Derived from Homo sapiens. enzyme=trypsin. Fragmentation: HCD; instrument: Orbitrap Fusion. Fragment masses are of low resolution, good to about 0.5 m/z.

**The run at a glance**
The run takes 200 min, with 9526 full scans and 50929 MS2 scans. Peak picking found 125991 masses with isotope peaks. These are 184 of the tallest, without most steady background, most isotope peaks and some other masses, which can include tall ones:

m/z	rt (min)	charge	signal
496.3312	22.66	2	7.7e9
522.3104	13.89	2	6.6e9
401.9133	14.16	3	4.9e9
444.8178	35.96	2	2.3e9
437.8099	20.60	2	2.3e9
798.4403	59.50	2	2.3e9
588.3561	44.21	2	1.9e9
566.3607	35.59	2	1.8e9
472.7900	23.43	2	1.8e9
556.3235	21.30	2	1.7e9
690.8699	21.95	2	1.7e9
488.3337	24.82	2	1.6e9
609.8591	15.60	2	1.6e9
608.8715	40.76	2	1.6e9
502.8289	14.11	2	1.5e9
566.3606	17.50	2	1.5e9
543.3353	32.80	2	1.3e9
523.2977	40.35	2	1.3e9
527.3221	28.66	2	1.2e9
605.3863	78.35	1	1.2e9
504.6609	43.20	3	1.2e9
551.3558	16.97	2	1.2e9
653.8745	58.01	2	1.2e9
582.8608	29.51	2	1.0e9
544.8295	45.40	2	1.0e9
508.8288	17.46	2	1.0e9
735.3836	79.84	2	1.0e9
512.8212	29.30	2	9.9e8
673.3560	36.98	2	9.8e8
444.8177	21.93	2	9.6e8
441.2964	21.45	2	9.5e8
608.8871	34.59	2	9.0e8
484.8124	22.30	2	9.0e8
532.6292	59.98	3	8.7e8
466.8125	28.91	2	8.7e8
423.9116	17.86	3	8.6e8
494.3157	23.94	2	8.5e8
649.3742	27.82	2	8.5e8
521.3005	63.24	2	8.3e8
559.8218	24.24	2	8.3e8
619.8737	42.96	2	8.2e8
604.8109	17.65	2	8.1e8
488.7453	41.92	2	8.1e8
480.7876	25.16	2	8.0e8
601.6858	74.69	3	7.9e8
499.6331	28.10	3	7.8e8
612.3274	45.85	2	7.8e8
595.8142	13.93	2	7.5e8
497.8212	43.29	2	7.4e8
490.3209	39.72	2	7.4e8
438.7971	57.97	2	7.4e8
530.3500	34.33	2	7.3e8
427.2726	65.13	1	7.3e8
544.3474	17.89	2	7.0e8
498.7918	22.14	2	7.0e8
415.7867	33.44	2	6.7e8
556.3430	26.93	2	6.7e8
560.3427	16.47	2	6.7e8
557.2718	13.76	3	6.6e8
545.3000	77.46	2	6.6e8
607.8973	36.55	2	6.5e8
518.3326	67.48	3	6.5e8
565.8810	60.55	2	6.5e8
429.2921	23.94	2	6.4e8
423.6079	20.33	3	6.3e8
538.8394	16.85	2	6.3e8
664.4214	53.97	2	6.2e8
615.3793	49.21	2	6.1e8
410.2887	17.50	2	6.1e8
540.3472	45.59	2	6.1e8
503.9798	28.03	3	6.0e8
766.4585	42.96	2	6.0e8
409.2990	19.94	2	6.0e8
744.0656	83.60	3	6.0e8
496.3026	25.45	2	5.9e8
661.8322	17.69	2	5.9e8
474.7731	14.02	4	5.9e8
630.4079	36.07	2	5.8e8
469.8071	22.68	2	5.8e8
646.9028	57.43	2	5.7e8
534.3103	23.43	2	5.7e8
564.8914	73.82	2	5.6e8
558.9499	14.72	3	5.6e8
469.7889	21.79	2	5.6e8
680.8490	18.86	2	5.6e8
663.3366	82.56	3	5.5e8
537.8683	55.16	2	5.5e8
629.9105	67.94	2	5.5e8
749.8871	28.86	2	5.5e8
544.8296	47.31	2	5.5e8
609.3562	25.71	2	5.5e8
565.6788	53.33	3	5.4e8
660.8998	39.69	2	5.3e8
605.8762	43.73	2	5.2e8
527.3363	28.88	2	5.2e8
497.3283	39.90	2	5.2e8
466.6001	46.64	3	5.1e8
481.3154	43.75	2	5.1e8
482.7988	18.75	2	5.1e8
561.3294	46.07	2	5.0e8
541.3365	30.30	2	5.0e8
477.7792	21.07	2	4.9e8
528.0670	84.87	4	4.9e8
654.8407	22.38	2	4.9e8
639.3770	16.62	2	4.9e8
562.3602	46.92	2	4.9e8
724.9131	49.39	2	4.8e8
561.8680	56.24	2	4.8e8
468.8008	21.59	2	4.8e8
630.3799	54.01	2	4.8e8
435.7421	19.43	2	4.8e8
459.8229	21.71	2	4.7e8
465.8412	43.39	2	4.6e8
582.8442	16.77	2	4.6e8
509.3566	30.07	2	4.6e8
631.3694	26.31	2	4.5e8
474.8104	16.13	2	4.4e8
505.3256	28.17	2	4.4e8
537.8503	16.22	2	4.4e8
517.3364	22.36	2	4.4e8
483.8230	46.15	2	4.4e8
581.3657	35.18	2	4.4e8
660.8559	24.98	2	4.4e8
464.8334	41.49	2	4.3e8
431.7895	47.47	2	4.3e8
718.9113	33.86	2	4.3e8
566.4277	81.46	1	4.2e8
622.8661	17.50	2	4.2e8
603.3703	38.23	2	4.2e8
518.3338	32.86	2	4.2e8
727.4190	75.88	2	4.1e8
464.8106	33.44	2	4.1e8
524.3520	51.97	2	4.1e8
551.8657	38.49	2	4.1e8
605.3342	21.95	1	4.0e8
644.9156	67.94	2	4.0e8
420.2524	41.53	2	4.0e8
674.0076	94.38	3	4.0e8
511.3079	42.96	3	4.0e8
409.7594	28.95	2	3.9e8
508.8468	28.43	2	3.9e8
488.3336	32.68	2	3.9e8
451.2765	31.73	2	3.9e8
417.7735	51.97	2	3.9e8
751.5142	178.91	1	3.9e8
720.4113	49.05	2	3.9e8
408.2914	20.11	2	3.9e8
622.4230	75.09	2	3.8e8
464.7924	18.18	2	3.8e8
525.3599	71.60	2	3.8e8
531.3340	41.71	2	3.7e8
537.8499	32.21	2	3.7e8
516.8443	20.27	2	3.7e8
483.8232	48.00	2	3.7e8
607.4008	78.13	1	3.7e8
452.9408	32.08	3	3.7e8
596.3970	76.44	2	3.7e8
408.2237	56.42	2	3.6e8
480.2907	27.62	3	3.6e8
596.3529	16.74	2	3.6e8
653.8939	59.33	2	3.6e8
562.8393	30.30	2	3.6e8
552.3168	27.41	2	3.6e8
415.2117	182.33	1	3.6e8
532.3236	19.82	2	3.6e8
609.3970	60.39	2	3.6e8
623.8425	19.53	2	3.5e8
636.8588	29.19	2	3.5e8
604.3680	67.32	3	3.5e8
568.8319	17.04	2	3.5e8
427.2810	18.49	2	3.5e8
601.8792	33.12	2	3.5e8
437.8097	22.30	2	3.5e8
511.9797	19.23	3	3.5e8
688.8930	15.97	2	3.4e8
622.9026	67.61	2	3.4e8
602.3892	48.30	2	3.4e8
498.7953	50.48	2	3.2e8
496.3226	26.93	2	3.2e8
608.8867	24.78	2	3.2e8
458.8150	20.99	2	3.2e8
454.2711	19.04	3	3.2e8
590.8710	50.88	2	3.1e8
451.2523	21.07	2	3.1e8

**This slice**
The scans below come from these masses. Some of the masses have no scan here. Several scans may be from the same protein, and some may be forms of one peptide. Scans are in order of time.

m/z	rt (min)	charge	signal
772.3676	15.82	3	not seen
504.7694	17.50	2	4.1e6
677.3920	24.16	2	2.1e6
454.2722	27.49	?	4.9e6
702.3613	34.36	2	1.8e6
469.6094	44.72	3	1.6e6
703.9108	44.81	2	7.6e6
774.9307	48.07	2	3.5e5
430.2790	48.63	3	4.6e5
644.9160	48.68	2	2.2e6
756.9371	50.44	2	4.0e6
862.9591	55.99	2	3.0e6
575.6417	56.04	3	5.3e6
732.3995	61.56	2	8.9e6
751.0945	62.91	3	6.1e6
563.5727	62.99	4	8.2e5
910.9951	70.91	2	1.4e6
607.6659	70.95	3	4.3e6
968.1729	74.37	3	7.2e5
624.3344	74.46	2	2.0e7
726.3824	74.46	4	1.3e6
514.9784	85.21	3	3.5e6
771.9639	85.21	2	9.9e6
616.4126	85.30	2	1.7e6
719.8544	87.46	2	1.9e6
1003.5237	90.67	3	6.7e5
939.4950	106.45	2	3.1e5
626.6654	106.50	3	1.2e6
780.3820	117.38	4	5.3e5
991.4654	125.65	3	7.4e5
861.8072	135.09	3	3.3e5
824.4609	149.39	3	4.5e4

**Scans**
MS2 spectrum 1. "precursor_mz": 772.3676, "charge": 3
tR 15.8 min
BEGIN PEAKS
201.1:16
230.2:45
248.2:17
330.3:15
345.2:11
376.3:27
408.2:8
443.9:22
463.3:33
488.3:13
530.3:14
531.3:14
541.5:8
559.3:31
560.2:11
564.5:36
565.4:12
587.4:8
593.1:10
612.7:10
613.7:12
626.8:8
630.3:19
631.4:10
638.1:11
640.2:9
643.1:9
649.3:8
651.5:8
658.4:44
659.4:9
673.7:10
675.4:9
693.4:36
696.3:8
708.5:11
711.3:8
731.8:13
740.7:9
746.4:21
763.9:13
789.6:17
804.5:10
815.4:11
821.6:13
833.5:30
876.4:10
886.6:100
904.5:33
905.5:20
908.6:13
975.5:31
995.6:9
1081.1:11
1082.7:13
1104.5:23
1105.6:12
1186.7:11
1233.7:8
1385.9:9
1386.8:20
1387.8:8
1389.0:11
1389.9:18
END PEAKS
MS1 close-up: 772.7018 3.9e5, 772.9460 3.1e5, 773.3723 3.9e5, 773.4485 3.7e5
Likeliest peptide: [+229.1629]-DGQTDSAAEESSSQETSK[+229.1629], firm, 99%
Protein: Peregrin (BRPF1, P55201)
What each peak is: 345.2 -> b1, 376.3 -> y1, 463.3 -> y2, 530.3 -> b3, 564.5 -> y3, 565.4 -> y3 13C, 675.4 -> y4-H2O, 693.4 -> y4, 746.4 -> b5, 804.5 -> y5-NH3, 815.4 -> b6-H2O, 821.6 -> y5, 833.5 -> b6, 876.4 -> b15 2+ or a7, 904.5 -> b7, 905.5 -> b7 13C, 908.6 -> y6, 975.5 -> b8, 995.6 -> y7, 1104.5 -> b9, 1105.6 -> b9 13C, 1233.7 -> b10

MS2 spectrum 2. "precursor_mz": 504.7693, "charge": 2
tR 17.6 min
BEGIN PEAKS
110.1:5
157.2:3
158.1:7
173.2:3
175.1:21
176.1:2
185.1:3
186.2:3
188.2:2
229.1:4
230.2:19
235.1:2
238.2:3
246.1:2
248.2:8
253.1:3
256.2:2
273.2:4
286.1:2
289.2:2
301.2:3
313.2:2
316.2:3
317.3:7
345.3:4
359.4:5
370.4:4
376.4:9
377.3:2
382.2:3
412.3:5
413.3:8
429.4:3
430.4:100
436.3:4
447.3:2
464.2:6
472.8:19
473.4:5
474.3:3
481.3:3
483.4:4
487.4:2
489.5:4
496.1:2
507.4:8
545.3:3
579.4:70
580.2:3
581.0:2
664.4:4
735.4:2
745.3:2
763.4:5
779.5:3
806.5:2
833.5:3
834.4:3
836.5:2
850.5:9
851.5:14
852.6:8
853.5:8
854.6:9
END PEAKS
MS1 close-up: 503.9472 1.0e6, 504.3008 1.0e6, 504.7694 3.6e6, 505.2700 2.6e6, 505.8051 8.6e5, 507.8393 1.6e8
Likeliest peptide: [+229.1629]-SFDPSAR, tentative, 60%
Protein: Death-inducer obliterator 1 (DIDO1, Q9BTC0), if the peptide is right
What each peak is: 157.2 -> y1-H2O, 175.1 -> y1, 229.1 -> y2-NH3, 246.1 -> y2, 289.2 -> a1, 316.2 -> y3-NH3, 317.3 -> b1, 412.3 -> y4-H2O, 413.3 -> y4-NH3, 430.4 -> y4, 436.3 -> a2, 464.2 -> b2, 545.3 -> y5, 579.4 -> b3, 580.2 -> b3 13C, 735.4 -> a5, 745.3 -> b5-H2O, 763.4 -> b5, 806.5 -> a6

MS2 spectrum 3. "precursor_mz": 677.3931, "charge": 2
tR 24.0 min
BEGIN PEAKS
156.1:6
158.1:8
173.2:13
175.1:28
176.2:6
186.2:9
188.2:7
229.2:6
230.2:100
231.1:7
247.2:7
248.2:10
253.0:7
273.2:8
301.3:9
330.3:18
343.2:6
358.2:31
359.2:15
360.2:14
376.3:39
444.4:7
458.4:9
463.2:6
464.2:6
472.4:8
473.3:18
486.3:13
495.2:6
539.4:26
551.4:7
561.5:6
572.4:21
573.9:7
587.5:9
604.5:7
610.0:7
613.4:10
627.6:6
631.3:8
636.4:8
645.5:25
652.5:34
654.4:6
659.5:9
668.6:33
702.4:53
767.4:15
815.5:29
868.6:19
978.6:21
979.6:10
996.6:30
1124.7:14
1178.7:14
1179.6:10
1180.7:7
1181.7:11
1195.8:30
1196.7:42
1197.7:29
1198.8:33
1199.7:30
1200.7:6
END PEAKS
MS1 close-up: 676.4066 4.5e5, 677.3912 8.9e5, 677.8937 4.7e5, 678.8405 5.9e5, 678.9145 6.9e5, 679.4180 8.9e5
Likeliest peptide: [+229.1629]-QQTDIYK[+229.1629], firm, 99%
Protein: KAT8 regulatory NSL complex subunit 1 (KANSL1, Q7Z3B3)
What each peak is: 330.3 -> a1, 358.2 -> b1, 376.3 -> y1, 458.4 -> a2, 486.3 -> b2, 539.4 -> y2, 587.5 -> b3, 652.5 -> y3, 668.6 -> parent-H2O 2+, 702.4 -> b4, 767.4 -> y4, 815.5 -> b5, 868.6 -> y5, 978.6 -> b6, 996.6 -> y6

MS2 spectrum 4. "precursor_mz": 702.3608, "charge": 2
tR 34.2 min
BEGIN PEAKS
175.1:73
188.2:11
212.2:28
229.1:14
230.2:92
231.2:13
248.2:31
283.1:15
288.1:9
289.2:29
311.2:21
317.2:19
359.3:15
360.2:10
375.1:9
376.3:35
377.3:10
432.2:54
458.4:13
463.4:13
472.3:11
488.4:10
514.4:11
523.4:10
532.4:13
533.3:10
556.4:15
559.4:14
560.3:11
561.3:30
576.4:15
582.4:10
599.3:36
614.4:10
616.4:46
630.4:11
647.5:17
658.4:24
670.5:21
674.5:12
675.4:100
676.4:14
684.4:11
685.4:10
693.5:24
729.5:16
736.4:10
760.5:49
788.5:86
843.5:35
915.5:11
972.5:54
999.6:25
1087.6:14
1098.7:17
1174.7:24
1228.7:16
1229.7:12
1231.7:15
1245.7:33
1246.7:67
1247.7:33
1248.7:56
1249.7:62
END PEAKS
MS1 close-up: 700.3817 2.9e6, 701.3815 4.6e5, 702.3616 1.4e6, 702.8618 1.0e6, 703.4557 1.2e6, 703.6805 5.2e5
Likeliest peptide: [+229.1629]-SDENIPGGVMR, firm, 99%
Protein: Carboxypeptidase D (CPD, O75976)
What each peak is: 175.1 -> y1, 288.1 -> y2-H2O, 289.2 -> a1 or y2-NH3, 317.2 -> b1, 432.2 -> b2, 561.3 -> b3, 599.3 -> y6-NH3, 616.4 -> y6, 658.4 -> b4-NH3, 675.4 -> b4, 676.4 -> b4 13C, 693.5 -> parent-H2O 2+, 729.5 -> y7, 788.5 -> b5, 843.5 -> y8, 972.5 -> y9, 999.6 -> b8, 1087.6 -> y10, 1098.7 -> b9

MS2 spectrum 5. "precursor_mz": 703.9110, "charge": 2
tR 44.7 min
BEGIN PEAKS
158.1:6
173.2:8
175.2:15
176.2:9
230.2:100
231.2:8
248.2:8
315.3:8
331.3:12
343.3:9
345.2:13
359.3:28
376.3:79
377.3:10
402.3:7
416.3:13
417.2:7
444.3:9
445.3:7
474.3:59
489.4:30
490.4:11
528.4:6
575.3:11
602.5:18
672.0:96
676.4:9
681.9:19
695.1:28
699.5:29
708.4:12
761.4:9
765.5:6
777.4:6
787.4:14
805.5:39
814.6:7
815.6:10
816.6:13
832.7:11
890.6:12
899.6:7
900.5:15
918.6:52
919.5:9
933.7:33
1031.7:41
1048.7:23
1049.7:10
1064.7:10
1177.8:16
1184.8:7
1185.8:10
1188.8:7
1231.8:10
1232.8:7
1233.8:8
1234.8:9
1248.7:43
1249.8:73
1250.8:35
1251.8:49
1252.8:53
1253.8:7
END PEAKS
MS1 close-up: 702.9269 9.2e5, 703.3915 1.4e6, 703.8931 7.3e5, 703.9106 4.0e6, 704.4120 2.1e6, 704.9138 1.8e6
Likeliest peptide: [+229.1629]-EDTETLIK[+229.1629], good, 95%
Protein: Testis-expressed protein 10 (TEX10, Q9NXF1)
What each peak is: 331.3 -> a1, 343.3 -> y4-H2O 2+, 359.3 -> b1, 376.3 -> y1, 377.3 -> y1 13C, 474.3 -> b2, 489.4 -> y2, 490.4 -> y2 13C, 575.3 -> b3, 602.5 -> y3, 676.4 -> a4, 695.1 -> parent-H2O 2+, 777.4 -> a5, 787.4 -> b5-H2O, 805.5 -> b5, 814.6 -> y5-H2O, 815.6 -> y5-NH3, 832.7 -> y5, 890.6 -> a6, 900.5 -> b6-H2O, 918.6 -> b6, 919.5 -> b6 13C, 933.7 -> y6, 1031.7 -> b7, 1048.7 -> y7, 1049.7 -> y7 13C

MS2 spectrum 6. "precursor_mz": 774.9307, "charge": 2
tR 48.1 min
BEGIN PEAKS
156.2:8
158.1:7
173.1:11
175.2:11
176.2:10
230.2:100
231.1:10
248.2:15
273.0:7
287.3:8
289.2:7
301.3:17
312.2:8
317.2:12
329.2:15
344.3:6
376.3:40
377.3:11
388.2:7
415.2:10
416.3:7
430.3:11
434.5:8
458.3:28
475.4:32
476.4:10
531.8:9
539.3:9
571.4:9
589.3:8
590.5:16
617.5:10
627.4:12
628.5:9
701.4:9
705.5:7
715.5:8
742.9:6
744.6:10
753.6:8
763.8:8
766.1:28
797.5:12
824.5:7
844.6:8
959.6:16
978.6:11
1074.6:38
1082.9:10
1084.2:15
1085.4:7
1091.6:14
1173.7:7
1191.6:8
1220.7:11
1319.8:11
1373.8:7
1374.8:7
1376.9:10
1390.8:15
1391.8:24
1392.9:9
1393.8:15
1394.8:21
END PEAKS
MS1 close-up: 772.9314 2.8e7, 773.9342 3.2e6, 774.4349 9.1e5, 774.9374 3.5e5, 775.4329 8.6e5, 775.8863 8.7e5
Likeliest peptide: [+229.1629]-VELGSEDDVK[+229.1629], firm, 99%
Protein: Heterogeneous nuclear ribonucleoprotein F (HNRNPF, P52597)
What each peak is: 301.3 -> a1, 329.2 -> b1, 376.3 -> y1, 377.3 -> y1 13C, 430.3 -> a2, 458.3 -> b2, 475.4 -> y2, 476.4 -> y2 13C, 571.4 -> b3, 590.5 -> y3, 628.5 -> b4, 705.5 -> y4, 715.5 -> b5, 766.1 -> parent-H2O 2+, 844.6 -> b6, 959.6 -> b7, 978.6 -> y7, 1074.6 -> b8, 1091.6 -> y8, 1173.7 -> b9, 1220.7 -> y9

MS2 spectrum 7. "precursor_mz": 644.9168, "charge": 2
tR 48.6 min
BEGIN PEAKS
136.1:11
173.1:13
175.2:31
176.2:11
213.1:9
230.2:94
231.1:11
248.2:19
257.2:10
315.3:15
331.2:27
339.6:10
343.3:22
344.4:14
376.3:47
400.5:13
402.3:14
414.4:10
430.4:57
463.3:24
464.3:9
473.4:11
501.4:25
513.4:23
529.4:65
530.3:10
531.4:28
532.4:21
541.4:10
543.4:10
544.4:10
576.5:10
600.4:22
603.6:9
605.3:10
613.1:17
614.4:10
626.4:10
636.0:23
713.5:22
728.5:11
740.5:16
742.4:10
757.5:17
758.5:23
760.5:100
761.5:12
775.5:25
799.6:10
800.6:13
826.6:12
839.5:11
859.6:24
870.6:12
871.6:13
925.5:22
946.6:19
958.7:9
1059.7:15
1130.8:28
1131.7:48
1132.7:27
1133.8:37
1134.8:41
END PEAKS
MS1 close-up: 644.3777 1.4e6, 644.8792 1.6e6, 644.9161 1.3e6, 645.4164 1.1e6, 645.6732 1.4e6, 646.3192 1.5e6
Likeliest peptide: [+229.1629]-TVVPSISK[+229.1629], firm, 99%
Protein: Integrator complex subunit 1 (INTS1, Q8N201)
What each peak is: 331.2 -> b1, 376.3 -> y1, 402.3 -> a2, 430.4 -> b2 or y6 2+, 463.3 -> y2, 464.3 -> y2 13C, 501.4 -> a3, 529.4 -> b3, 530.3 -> b3 13C, 576.5 -> y3, 626.4 -> b4, 636.0 -> parent-H2O 2+, 713.5 -> b5, 760.5 -> y5, 761.5 -> y5 13C, 826.6 -> b6, 859.6 -> y6, 958.7 -> y7

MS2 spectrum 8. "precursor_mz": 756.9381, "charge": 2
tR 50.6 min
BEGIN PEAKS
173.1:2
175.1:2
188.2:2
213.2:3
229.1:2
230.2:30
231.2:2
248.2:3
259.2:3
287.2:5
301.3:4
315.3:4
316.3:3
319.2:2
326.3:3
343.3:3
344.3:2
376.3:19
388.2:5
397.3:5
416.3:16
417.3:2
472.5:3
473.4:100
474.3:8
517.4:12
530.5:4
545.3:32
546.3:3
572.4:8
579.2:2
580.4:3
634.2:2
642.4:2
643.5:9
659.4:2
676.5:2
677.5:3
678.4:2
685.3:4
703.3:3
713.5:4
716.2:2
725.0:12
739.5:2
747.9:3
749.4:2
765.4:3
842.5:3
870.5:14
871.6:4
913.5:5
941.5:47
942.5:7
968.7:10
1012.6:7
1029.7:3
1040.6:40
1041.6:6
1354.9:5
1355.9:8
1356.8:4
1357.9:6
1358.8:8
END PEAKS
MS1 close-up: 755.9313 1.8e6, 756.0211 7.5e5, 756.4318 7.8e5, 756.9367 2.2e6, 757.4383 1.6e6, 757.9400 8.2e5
Likeliest peptide: [+229.1629]-GEEPDIAVPK[+229.1629], firm, 99%
Protein: Coiled-coil domain-containing protein 137 (CCDC137, Q6PK04)
What each peak is: 287.2 -> b1, 376.3 -> y1, 388.2 -> a2, 416.3 -> b2, 417.3 -> b2 13C, 473.4 -> y2, 474.3 -> y2 13C, 517.4 -> a3, 545.3 -> b3, 546.3 -> b3 13C, 572.4 -> y3, 642.4 -> b4, 643.5 -> y4, 842.5 -> a6, 870.5 -> b6, 913.5 -> a7, 941.5 -> b7, 942.5 -> b7 13C, 968.7 -> y7, 1012.6 -> a8, 1040.6 -> b8, 1041.6 -> b8 13C

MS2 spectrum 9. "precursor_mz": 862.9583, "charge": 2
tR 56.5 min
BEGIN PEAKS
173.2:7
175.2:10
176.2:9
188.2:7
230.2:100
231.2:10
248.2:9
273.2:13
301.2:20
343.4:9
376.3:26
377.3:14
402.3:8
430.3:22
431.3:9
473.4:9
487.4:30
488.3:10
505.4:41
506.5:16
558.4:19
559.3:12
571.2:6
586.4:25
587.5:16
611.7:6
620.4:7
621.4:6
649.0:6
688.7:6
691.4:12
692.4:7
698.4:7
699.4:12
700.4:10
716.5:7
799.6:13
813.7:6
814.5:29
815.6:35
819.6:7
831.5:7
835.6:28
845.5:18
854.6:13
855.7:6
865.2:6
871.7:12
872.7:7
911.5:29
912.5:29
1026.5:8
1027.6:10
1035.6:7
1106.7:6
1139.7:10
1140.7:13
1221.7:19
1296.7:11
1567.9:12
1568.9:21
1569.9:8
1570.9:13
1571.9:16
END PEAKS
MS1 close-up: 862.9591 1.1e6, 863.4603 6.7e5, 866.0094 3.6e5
Likeliest peptide: [+229.1629]-AEGVIDGYADEK[+229.1629], firm, 99%
Protein: A-kinase anchor protein 9 (AKAP9, Q99996)
What each peak is: 273.2 -> a1, 301.2 -> b1, 376.3 -> y1, 402.3 -> a2, 430.3 -> b2, 431.3 -> b2 13C, 487.4 -> b3, 505.4 -> y2, 506.5 -> y2 13C, 558.4 -> a4, 586.4 -> b4, 620.4 -> y3, 691.4 -> y4, 699.4 -> b5, 814.5 -> b6, 871.7 -> b7, 872.7 -> b7 13C, 911.5 -> y6, 1026.5 -> y7, 1139.7 -> y8, 1221.7 -> y9-NH3

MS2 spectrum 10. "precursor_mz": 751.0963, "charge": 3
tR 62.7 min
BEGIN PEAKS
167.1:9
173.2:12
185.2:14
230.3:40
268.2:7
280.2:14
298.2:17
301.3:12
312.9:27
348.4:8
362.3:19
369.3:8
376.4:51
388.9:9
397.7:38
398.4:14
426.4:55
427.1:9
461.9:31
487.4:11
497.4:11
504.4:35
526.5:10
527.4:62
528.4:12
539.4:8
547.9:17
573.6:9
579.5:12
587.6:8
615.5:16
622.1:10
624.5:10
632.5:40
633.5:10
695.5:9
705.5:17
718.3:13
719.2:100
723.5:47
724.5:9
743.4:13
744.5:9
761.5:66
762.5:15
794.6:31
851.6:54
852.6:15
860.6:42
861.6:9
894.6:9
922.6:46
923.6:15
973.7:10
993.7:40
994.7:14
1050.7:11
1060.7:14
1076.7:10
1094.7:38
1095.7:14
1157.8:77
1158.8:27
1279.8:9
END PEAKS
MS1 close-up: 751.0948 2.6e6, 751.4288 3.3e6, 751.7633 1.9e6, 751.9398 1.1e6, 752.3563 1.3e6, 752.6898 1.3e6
Likeliest peptide: [+229.1629]-PAEPVAGAATPSLVEQQK[+229.1629], firm, 99%
Protein: Death-inducer obliterator 1 (DIDO1, Q9BTC0)
What each peak is: 312.9 -> b4 2+, 376.4 -> y1, 398.4 -> b2, 426.4 -> b7 2+, 461.9 -> b8 2+, 487.4 -> y2-NH3 or y6 2+, 497.4 -> b9 2+, 504.4 -> y2, 527.4 -> b3, 528.4 -> b3 13C, 547.9 -> b10 2+, 579.5 -> y8 2+, 587.6 -> b11-H2O 2+, 615.5 -> y3-NH3, 624.5 -> b4, 632.5 -> y3, 633.5 -> y3 13C, 695.5 -> a5, 705.5 -> b5-H2O, 723.5 -> b5, 724.5 -> b5 13C, 761.5 -> y4, 762.5 -> y4 13C, 794.6 -> b6, 851.6 -> b7, 852.6 -> b7 13C, 860.6 -> y5, 861.6 -> y5 13C, 894.6 -> a8, 922.6 -> b8, 923.6 -> b8 13C, 973.7 -> y6, 993.7 -> b9, 994.7 -> b9 13C, 1060.7 -> y7, 1076.7 -> b10-H2O, 1094.7 -> b10, 1095.7 -> b10 13C, 1157.8 -> y8, 1158.8 -> y8 13C

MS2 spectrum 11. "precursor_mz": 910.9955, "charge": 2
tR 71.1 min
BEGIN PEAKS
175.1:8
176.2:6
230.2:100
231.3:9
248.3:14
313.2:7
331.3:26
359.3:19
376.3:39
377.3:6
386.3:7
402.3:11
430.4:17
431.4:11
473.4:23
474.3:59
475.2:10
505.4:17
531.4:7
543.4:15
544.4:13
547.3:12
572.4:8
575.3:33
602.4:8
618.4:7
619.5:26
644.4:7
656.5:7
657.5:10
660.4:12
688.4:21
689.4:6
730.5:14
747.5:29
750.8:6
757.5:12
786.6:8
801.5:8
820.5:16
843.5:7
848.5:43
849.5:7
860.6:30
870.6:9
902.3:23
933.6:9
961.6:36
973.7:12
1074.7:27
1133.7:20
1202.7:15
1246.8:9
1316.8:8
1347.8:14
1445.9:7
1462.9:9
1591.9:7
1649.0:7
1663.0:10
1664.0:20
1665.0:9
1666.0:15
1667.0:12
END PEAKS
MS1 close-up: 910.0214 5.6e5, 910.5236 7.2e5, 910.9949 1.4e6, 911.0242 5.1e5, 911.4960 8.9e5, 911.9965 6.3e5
Likeliest peptide: [+229.1629]-EDTIC[+57.0215]LLQNEK[+229.1629], firm, 99%
Protein: Golgin subfamily A member 3 (GOLGA3, Q08378)
What each peak is: 331.3 -> a1, 359.3 -> b1, 376.3 -> y1, 377.3 -> y1 13C, 474.3 -> b2, 475.2 -> b2 13C, 505.4 -> y2, 547.3 -> a3, 575.3 -> b3, 602.4 -> y3-NH3, 619.5 -> y3, 660.4 -> a4, 688.4 -> b4, 689.4 -> b4 13C, 730.5 -> y4-NH3, 747.5 -> y4, 820.5 -> a5, 843.5 -> y5-NH3, 848.5 -> b5, 849.5 -> b5 13C, 860.6 -> y5, 902.3 -> parent-H2O 2+, 933.6 -> a6, 961.6 -> b6, 973.7 -> y6, 1074.7 -> b7, 1133.7 -> y7, 1202.7 -> b8, 1246.8 -> y8, 1316.8 -> b9, 1347.8 -> y9, 1462.9 -> y10

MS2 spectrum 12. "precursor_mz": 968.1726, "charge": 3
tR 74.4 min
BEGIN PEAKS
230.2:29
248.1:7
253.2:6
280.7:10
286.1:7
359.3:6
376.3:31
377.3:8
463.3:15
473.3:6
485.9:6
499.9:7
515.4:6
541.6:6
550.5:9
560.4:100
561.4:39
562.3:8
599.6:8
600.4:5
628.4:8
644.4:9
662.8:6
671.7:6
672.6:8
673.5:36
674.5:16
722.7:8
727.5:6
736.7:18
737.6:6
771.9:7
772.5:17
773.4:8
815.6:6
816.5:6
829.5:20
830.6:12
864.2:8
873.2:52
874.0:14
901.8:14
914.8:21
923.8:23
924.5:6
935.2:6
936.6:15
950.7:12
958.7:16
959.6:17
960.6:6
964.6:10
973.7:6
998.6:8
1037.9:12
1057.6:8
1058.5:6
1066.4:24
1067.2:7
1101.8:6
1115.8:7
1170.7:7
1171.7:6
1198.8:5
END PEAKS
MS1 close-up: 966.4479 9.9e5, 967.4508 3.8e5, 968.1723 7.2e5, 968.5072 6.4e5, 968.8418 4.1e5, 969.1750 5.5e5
Likeliest peptide: [+229.1629]-REEGPAETVGSEASDTVEGVLPSK[+229.1629], firm, 99%
Protein: Death-inducer obliterator 1 (DIDO1, Q9BTC0)
What each peak is: 280.7 -> y3 2+, 359.3 -> y1-NH3, 376.3 -> y1, 377.3 -> y1 13C, 463.3 -> y2, 499.9 -> b7 2+, 515.4 -> b2, 550.5 -> b8 2+, 560.4 -> y3, 561.4 -> y3 13C, 644.4 -> b3, 673.5 -> y4, 674.5 -> y4 13C, 727.5 -> b12-H2O 2+, 736.7 -> b12 2+, 772.5 -> y5, 773.4 -> y5 13C, 829.5 -> y6, 830.6 -> y6 13C, 873.2 -> b15 2+, 914.8 -> b16-H2O 2+, 923.8 -> b16 2+, 958.7 -> y7, 998.6 -> b7, 1037.9 -> b18 2+, 1057.6 -> y8, 1058.5 -> y8 13C, 1066.4 -> b19 2+, 1101.8 -> y20 2+, 1115.8 -> b20 2+, 1198.8 -> b9

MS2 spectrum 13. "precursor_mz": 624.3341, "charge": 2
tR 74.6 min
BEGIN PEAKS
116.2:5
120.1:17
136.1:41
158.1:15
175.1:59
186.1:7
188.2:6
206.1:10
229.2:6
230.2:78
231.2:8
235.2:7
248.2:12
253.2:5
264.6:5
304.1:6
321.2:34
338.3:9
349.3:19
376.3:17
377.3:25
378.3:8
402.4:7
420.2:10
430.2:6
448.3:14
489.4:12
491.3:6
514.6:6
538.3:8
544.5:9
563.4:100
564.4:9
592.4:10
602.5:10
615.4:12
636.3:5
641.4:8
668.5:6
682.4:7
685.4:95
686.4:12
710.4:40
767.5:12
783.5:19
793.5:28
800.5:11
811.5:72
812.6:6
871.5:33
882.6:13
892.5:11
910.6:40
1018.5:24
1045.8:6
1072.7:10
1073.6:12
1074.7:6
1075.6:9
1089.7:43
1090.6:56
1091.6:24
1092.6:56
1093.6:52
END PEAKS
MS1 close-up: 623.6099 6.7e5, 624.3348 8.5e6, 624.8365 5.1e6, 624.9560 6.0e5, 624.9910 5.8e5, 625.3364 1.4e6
Likeliest peptide: [+229.1629]-FADFTVYR, firm, 99%
Protein: Protein AATF (AATF, Q9NY61)
What each peak is: 120.1 -> Imm-F, 136.1 -> Imm-Y, 158.1 -> y1-NH3, 175.1 -> y1, 321.2 -> y2-NH3, 338.3 -> y2, 349.3 -> a1, 377.3 -> b1, 378.3 -> b1 13C, 420.2 -> y3-NH3 or a2, 448.3 -> b2, 538.3 -> y4, 563.4 -> b3, 564.4 -> b3 13C, 615.4 -> parent-H2O 2+, 668.5 -> y5-NH3, 682.4 -> a4, 685.4 -> y5, 686.4 -> y5 13C, 710.4 -> b4, 783.5 -> a5 or y6-NH3, 793.5 -> b5-H2O, 800.5 -> y6, 811.5 -> b5, 812.6 -> b5 13C, 871.5 -> y7, 882.6 -> a6, 892.5 -> b6-H2O, 910.6 -> b6, 1073.6 -> b7, 1074.7 -> b7 13C

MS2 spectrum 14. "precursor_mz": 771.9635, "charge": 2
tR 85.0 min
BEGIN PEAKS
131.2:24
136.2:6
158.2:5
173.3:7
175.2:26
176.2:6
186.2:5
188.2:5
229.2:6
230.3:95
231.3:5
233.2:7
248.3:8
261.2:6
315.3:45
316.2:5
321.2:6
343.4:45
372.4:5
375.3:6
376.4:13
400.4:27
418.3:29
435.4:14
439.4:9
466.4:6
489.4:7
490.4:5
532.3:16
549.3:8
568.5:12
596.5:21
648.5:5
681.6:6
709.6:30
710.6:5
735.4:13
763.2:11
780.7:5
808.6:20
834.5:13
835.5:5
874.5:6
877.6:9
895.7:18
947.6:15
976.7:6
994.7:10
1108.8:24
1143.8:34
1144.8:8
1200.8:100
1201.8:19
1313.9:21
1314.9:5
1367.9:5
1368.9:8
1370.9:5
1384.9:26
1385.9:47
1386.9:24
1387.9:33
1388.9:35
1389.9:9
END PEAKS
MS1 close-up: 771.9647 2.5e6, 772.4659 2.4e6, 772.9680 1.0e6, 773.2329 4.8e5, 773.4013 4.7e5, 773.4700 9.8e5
Likeliest peptide: [+229.1629]-IGPVLVSVNPYR, firm, 99%
Protein: Unconventional myosin-Ic (MYO1C, O00159)
What each peak is: 136.2 -> Imm-Y, 158.2 -> y1-NH3, 175.2 -> y1, 315.3 -> a1, 321.2 -> y2-NH3, 343.4 -> b1, 372.4 -> a2, 400.4 -> b2, 435.4 -> y3, 532.3 -> y4-NH3, 549.3 -> y4, 568.5 -> a4, 596.5 -> b4, 648.5 -> y5, 681.6 -> a5, 709.6 -> b5, 710.6 -> b5 13C, 735.4 -> y6, 763.2 -> parent-H2O 2+, 780.7 -> a6, 808.6 -> b6, 834.5 -> y7, 835.5 -> y7 13C, 877.6 -> b7-H2O, 895.7 -> b7, 947.6 -> y8, 976.7 -> b8-H2O, 994.7 -> b8, 1108.8 -> b9, 1143.8 -> y10, 1144.8 -> y10 13C, 1200.8 -> y11, 1201.8 -> y11 13C, 1368.9 -> b11

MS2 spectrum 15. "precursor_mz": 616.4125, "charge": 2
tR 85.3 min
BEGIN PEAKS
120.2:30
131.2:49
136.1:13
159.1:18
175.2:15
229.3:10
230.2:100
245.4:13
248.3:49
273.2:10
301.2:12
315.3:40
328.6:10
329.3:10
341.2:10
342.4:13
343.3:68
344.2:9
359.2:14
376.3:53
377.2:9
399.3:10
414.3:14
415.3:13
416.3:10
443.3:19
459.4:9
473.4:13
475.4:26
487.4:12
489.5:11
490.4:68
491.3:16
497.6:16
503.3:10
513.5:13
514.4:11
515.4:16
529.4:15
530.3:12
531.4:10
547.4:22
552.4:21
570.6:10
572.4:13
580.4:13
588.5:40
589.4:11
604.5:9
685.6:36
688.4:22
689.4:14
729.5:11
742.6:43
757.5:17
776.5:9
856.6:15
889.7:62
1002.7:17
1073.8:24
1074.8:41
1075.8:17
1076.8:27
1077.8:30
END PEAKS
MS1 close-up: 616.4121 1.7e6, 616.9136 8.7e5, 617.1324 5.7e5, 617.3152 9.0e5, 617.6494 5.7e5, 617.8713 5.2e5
Likeliest peptide: [+229.1629]-IFGPLVK[+229.1629], firm, 99%
Protein: Regulator of nonsense transcripts 1 (UPF1, Q92900)
What each peak is: 120.2 -> Imm-F, 315.3 -> a1, 343.3 -> b1, 376.3 -> y1, 377.2 -> y1 13C, 475.4 -> y2, 490.4 -> b2, 491.3 -> b2 13C, 529.4 -> b3-H2O, 547.4 -> b3, 570.6 -> y3-H2O, 588.5 -> y3, 589.4 -> y3 13C, 685.6 -> y4, 729.5 -> a5, 742.6 -> y5, 757.5 -> b5, 856.6 -> b6, 889.7 -> y6

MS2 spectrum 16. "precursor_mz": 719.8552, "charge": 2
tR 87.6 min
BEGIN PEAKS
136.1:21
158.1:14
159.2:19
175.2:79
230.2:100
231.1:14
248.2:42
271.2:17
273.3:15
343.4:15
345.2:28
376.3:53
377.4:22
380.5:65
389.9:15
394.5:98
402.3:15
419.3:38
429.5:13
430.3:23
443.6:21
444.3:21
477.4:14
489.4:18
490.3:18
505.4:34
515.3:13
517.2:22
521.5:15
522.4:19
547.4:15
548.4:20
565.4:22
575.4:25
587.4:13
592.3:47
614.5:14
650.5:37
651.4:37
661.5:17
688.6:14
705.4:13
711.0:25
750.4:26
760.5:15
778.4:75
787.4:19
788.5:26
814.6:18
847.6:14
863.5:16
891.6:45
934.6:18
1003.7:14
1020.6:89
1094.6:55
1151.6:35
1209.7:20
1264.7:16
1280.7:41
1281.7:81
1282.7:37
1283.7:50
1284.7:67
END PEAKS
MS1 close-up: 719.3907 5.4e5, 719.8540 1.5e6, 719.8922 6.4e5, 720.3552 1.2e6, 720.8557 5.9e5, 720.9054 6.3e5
Likeliest peptide: [+229.1629]-DC[+57.0215]SWIEMIR, firm, 99%
Protein: Testis-expressed protein 10 (TEX10, Q9NXF1)
What each peak is: 158.1 -> y1-NH3, 159.2 -> Imm-W, 175.2 -> y1, 271.2 -> y2-NH3, 345.2 -> b1, 402.3 -> y3-NH3, 419.3 -> y3, 477.4 -> a2, 505.4 -> b2, 548.4 -> y4, 592.3 -> b3, 661.5 -> y5, 711.0 -> parent-H2O 2+, 750.4 -> a4, 760.5 -> b4-H2O, 778.4 -> b4, 847.6 -> y6, 863.5 -> a5, 891.6 -> b5, 934.6 -> y7, 1020.6 -> b6, 1094.6 -> y8, 1151.6 -> b7, 1264.7 -> b8

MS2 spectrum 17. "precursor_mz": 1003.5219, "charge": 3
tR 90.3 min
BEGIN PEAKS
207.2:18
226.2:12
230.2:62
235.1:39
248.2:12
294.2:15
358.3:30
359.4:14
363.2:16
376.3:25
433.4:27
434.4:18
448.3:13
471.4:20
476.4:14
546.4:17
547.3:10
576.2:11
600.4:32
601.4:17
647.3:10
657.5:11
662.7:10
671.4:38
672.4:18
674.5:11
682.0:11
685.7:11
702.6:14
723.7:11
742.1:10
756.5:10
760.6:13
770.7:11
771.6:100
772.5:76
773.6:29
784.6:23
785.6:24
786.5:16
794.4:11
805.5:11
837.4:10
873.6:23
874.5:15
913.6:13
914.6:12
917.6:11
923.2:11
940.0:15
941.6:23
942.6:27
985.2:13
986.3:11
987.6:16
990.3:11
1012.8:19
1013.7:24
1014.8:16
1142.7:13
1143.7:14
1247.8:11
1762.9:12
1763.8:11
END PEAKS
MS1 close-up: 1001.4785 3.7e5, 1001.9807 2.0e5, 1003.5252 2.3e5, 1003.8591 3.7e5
Likeliest peptide: [+229.1629]-QLEALENDNFQDDPHAGLPQLGK[+229.1629] isolated at M+1, fair, 65%
Protein: Zinc finger HIT domain-containing protein 1 (ZNHIT1, O43257), if the peptide is right
What each peak is: 358.3 -> b1, 376.3 -> y1, 433.4 -> y2, 471.4 -> b2, 546.4 -> y3, 600.4 -> b3, 657.5 -> y4-NH3, 671.4 -> b4, 672.4 -> b4 13C, 674.5 -> y4, 702.6 -> b10 2+, 742.1 -> y18 3+, 756.5 -> a5, 771.6 -> y5, 784.6 -> b5, 913.6 -> b6, 941.6 -> y7, 1012.8 -> y8, 1142.7 -> b8

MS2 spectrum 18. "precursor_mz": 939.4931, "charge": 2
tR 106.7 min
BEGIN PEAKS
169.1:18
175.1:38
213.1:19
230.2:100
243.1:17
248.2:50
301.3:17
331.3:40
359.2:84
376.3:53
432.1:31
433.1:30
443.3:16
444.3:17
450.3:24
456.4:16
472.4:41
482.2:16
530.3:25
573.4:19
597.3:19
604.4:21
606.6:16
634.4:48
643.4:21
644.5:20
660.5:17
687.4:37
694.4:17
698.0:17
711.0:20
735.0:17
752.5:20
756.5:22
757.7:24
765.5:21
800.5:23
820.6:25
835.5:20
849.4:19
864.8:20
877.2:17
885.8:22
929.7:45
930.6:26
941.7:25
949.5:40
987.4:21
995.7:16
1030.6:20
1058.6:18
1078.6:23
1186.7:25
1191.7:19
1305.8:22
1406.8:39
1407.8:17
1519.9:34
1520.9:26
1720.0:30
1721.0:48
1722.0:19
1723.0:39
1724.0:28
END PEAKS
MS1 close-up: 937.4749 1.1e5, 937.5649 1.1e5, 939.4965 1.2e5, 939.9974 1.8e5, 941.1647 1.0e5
Likeliest peptide: [+229.1629]-EITNLEEQLEQFR, firm, 99%
Protein: A-kinase anchor protein 9 (AKAP9, Q99996)
What each peak is: 175.1 -> y1, 331.3 -> a1, 359.2 -> b1, 432.1 -> y3-H2O, 444.3 -> a2, 450.3 -> y3, 472.4 -> b2, 573.4 -> b3, 687.4 -> b4, 800.5 -> b5, 820.6 -> y6, 929.7 -> b6, 949.5 -> y7, 1030.6 -> a7, 1058.6 -> b7, 1078.6 -> y8, 1186.7 -> b8, 1191.7 -> y9, 1305.8 -> y10, 1406.8 -> y11, 1407.8 -> y11 13C, 1519.9 -> y12, 1520.9 -> y12 13C

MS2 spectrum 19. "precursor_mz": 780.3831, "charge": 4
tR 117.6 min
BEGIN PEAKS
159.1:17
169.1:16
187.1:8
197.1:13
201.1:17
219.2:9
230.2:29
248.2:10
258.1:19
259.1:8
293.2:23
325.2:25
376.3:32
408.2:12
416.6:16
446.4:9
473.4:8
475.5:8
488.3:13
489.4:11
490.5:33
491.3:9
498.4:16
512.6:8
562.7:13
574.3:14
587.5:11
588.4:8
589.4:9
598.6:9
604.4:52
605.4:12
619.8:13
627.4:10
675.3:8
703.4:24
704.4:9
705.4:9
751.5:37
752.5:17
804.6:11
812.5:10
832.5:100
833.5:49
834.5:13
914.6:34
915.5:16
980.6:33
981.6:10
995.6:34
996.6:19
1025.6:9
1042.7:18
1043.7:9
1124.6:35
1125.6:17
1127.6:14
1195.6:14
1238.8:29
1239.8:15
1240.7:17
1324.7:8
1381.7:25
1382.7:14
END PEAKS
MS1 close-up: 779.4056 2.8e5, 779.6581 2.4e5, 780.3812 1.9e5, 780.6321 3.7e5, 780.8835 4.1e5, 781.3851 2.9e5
Likeliest peptide: [+229.1629]-SEQEEYEAEGIAWEPVQYFNNK[+229.1629], firm, 99%
Protein: Unconventional myosin-Ic (MYO1C, O00159)
What each peak is: 376.3 -> y1, 446.4 -> b2, 473.4 -> y2-NH3, 490.5 -> y2, 491.3 -> y2 13C, 574.3 -> b3, 587.5 -> y3-NH3, 604.4 -> y3, 605.4 -> y3 13C, 703.4 -> b4, 704.4 -> b4 13C, 751.5 -> y4, 752.5 -> y4 13C, 832.5 -> b5, 833.5 -> b5 13C, 914.6 -> y5, 915.5 -> y5 13C, 980.6 -> b15-H2O 2+, 995.6 -> b6, 996.6 -> b6 13C, 1025.6 -> y6-NH3, 1042.7 -> y6, 1043.7 -> y6 13C, 1124.6 -> b7, 1125.6 -> b7 13C, 1195.6 -> b8, 1238.8 -> y8, 1239.8 -> y8 13C, 1324.7 -> b9, 1381.7 -> b10, 1382.7 -> b10 13C

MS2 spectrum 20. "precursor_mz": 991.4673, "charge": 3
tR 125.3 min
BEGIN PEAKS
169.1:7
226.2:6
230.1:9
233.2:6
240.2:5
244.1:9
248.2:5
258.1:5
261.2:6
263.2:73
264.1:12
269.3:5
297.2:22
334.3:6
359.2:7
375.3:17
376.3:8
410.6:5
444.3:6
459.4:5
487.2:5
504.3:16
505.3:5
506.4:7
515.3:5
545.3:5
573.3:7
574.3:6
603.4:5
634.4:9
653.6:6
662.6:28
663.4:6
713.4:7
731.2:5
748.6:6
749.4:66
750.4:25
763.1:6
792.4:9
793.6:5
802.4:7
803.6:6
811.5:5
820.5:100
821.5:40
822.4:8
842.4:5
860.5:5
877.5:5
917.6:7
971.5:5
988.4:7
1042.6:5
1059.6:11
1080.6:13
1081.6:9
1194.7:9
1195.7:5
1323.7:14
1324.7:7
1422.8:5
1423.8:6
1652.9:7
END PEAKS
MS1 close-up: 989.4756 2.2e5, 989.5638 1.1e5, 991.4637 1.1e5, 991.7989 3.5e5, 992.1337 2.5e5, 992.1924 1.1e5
Likeliest peptide: [+229.1629]-EFQDAPYNEVTGAPAQFEGTEQAPF, firm, 98%
Protein: Death-inducer obliterator 1 (DIDO1, Q9BTC0)
What each peak is: 263.2 -> y2, 334.3 -> y3, 359.2 -> b1, 375.3 -> b4 2+, 444.3 -> y4-H2O, 506.4 -> b2, 573.3 -> y5-H2O, 634.4 -> b3, 662.6 -> b9 2+, 749.4 -> y7 or b4, 792.4 -> a5, 802.4 -> b5-H2O, 820.5 -> b5, 821.5 -> b5 13C, 860.5 -> y8-H2O, 917.6 -> b6, 1080.6 -> b7, 1081.6 -> b7 13C, 1194.7 -> b8, 1195.7 -> b8 13C, 1323.7 -> b9, 1324.7 -> b9 13C, 1422.8 -> b10, 1423.8 -> b10 13C

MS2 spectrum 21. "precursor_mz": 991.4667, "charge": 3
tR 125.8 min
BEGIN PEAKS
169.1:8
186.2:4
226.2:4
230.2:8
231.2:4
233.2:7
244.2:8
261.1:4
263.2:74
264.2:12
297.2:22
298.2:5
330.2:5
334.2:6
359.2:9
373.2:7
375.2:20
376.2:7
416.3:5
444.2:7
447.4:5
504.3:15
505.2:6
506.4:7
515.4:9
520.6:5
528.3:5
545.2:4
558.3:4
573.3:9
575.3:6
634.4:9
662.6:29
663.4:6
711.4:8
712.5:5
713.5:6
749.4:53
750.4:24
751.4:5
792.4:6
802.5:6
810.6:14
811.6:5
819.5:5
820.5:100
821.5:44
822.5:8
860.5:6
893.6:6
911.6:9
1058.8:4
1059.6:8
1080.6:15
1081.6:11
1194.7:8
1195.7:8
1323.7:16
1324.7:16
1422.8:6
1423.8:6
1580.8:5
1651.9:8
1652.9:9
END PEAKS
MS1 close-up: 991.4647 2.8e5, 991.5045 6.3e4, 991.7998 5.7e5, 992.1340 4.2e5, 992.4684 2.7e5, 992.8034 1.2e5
The same precursor as scan 20. The peaks in common include that scan's b5, b7, b8, b9, b9 2+, b10, y2 and y3.
Likeliest peptide: [+229.1629]-EFQDAPYNEVTGAPAQFEGTEQAPF, firm, 98%
Protein: Death-inducer obliterator 1 (DIDO1, Q9BTC0)
What each peak is: 263.2 -> y2, 334.2 -> y3, 359.2 -> b1, 375.2 -> b4 2+, 444.2 -> y4-H2O, 506.4 -> b2, 573.3 -> y5-H2O, 634.4 -> b3, 662.6 -> b9 2+, 749.4 -> y7 or b4, 792.4 -> a5, 802.5 -> b5-H2O, 820.5 -> b5, 821.5 -> b5 13C, 860.5 -> y8-H2O, 1080.6 -> b7, 1081.6 -> b7 13C, 1194.7 -> b8, 1323.7 -> b9, 1324.7 -> b9 13C, 1422.8 -> b10, 1423.8 -> b10 13C, 1580.8 -> b12, 1651.9 -> b13, 1652.9 -> b13 13C

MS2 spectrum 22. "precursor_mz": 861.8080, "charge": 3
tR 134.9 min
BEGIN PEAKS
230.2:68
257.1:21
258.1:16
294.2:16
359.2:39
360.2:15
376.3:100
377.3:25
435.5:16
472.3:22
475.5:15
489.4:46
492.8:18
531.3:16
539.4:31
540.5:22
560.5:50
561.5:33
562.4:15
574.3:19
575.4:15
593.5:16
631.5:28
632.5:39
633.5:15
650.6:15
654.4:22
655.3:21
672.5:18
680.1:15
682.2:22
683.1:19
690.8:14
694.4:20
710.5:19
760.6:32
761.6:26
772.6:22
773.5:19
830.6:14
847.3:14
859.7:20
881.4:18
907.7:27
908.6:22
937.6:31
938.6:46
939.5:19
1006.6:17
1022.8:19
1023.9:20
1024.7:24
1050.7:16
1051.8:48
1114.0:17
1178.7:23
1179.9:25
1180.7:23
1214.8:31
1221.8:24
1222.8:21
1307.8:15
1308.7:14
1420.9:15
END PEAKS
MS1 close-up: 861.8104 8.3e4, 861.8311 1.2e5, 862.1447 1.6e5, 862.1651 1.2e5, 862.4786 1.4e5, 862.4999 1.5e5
Likeliest peptide: [+229.1629]-VTYGTEGLQQLQEFEAAIK[+229.1629], firm, 99%
Protein: A-kinase anchor protein 9 (AKAP9, Q99996)
What each peak is: 376.3 -> y1, 377.3 -> y1 13C, 489.4 -> y2, 560.5 -> y3, 593.5 -> b3, 631.5 -> y4, 632.5 -> b4-H2O, 633.5 -> b4-H2O 13C, 694.4 -> y10-H2O 2+, 710.5 -> b11 2+, 760.6 -> y5, 907.7 -> y6, 937.6 -> b7, 1050.7 -> b8, 1178.7 -> b9

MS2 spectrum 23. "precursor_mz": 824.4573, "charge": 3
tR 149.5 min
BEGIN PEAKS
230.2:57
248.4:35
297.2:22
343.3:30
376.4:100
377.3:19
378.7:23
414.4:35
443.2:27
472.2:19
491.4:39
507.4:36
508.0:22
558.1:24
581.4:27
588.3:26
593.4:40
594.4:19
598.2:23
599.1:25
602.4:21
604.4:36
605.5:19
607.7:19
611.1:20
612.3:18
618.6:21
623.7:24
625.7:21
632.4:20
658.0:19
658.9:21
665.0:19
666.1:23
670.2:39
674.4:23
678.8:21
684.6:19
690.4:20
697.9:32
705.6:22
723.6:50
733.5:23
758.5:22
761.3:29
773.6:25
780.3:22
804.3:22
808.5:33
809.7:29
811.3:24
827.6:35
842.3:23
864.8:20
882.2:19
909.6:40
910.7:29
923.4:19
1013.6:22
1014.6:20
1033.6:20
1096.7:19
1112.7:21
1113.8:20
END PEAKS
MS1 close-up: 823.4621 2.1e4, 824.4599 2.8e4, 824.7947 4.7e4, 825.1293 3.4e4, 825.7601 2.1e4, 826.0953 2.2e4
Likeliest peptide: [+229.1629]-LLHYAGEVTYSVTGFLDK[+229.1629], firm, 99%
Protein: Unconventional myosin-Ic (MYO1C, O00159)
What each peak is: 343.3 -> b1, 376.4 -> y1, 377.3 -> y1 13C, 414.4 -> b5 2+, 491.4 -> y2, 507.4 -> b7 2+, 593.4 -> b3, 594.4 -> b3 13C, 604.4 -> y3, 607.7 -> b9 2+, 723.6 -> b11-H2O 2+, 733.5 -> y4-H2O, 808.5 -> y5, 827.6 -> b5, 909.6 -> y6, 910.7 -> y6 13C, 1013.6 -> b7, 1112.7 -> b8

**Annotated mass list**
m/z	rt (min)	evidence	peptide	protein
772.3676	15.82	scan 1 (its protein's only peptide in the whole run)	[+229.1629]-DGQTDSAAEESSSQETSK[+229.1629]	BRPF1 (rests on one peptide)
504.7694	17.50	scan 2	[+229.1629]-SFDPSAR (uncertain)	DIDO1, if the peptide is right
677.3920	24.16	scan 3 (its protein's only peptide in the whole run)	[+229.1629]-QQTDIYK[+229.1629]	KANSL1 (rests on one peptide)
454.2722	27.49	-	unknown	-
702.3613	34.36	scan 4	[+229.1629]-SDENIPGGVMR	CPD
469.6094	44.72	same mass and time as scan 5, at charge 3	[+229.1629]-EDTETLIK[+229.1629]	TEX10
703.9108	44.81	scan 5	[+229.1629]-EDTETLIK[+229.1629]	TEX10
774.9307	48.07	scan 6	[+229.1629]-VELGSEDDVK[+229.1629]	HNRNPF
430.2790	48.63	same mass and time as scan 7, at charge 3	[+229.1629]-TVVPSISK[+229.1629]	INTS1
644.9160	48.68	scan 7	[+229.1629]-TVVPSISK[+229.1629]	INTS1
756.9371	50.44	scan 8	[+229.1629]-GEEPDIAVPK[+229.1629]	CCDC137
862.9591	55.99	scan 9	[+229.1629]-AEGVIDGYADEK[+229.1629]	AKAP9
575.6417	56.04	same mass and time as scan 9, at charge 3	[+229.1629]-AEGVIDGYADEK[+229.1629]	AKAP9
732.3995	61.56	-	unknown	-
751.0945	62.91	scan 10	[+229.1629]-PAEPVAGAATPSLVEQQK[+229.1629]	DIDO1
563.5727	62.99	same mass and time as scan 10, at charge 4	[+229.1629]-PAEPVAGAATPSLVEQQK[+229.1629]	DIDO1
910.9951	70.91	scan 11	[+229.1629]-EDTIC[+57.0215]LLQNEK[+229.1629]	GOLGA3
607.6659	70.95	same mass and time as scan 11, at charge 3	[+229.1629]-EDTIC[+57.0215]LLQNEK[+229.1629]	GOLGA3
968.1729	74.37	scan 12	[+229.1629]-REEGPAETVGSEASDTVEGVLPSK[+229.1629]	DIDO1
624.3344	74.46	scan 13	[+229.1629]-FADFTVYR	AATF
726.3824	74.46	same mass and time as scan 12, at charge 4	[+229.1629]-REEGPAETVGSEASDTVEGVLPSK[+229.1629]	DIDO1
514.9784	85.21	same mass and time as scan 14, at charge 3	[+229.1629]-IGPVLVSVNPYR	MYO1C
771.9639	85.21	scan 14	[+229.1629]-IGPVLVSVNPYR	MYO1C
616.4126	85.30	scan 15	[+229.1629]-IFGPLVK[+229.1629]	UPF1
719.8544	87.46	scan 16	[+229.1629]-DC[+57.0215]SWIEMIR	TEX10
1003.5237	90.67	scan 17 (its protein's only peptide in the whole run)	[+229.1629]-QLEALENDNFQDDPHAGLPQLGK[+229.1629] isolated at M+1 (uncertain)	ZNHIT1, if the peptide is right (rests on one peptide)
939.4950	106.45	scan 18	[+229.1629]-EITNLEEQLEQFR	AKAP9
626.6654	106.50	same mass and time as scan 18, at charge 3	[+229.1629]-EITNLEEQLEQFR	AKAP9
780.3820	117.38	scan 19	[+229.1629]-SEQEEYEAEGIAWEPVQYFNNK[+229.1629]	MYO1C
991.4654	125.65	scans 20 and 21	[+229.1629]-EFQDAPYNEVTGAPAQFEGTEQAPF	DIDO1
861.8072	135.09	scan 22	[+229.1629]-VTYGTEGLQQLQEFEAAIK[+229.1629]	AKAP9
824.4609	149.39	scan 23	[+229.1629]-LLHYAGEVTYSVTGFLDK[+229.1629]	MYO1C

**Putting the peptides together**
- Scans 5 and 16: 2 peptides of Testis-expressed protein 10 (TEX10, Q9NXF1). These scans cover residues 453-461 and 497-504 of its 929 residues.
- Scans 9, 18 and 22: 3 peptides of A-kinase anchor protein 9 (AKAP9, Q99996). These scans cover residues 183-201, 1920-1931 and 2204-2216 of its 3907 residues.
- Scans 10, 12, 20 and 21: 3 peptides of Death-inducer obliterator 1 (DIDO1, Q9BTC0). These scans cover residues 193-216, 1460-1477 and 1854-1878 of its 2240 residues. Scan 2 may belong here too.
- Scans 14, 19 and 23: 3 peptides of Unconventional myosin-Ic (MYO1C, O00159). These scans cover residues 80-91, 456-477 and 544-561 of its 1063 residues.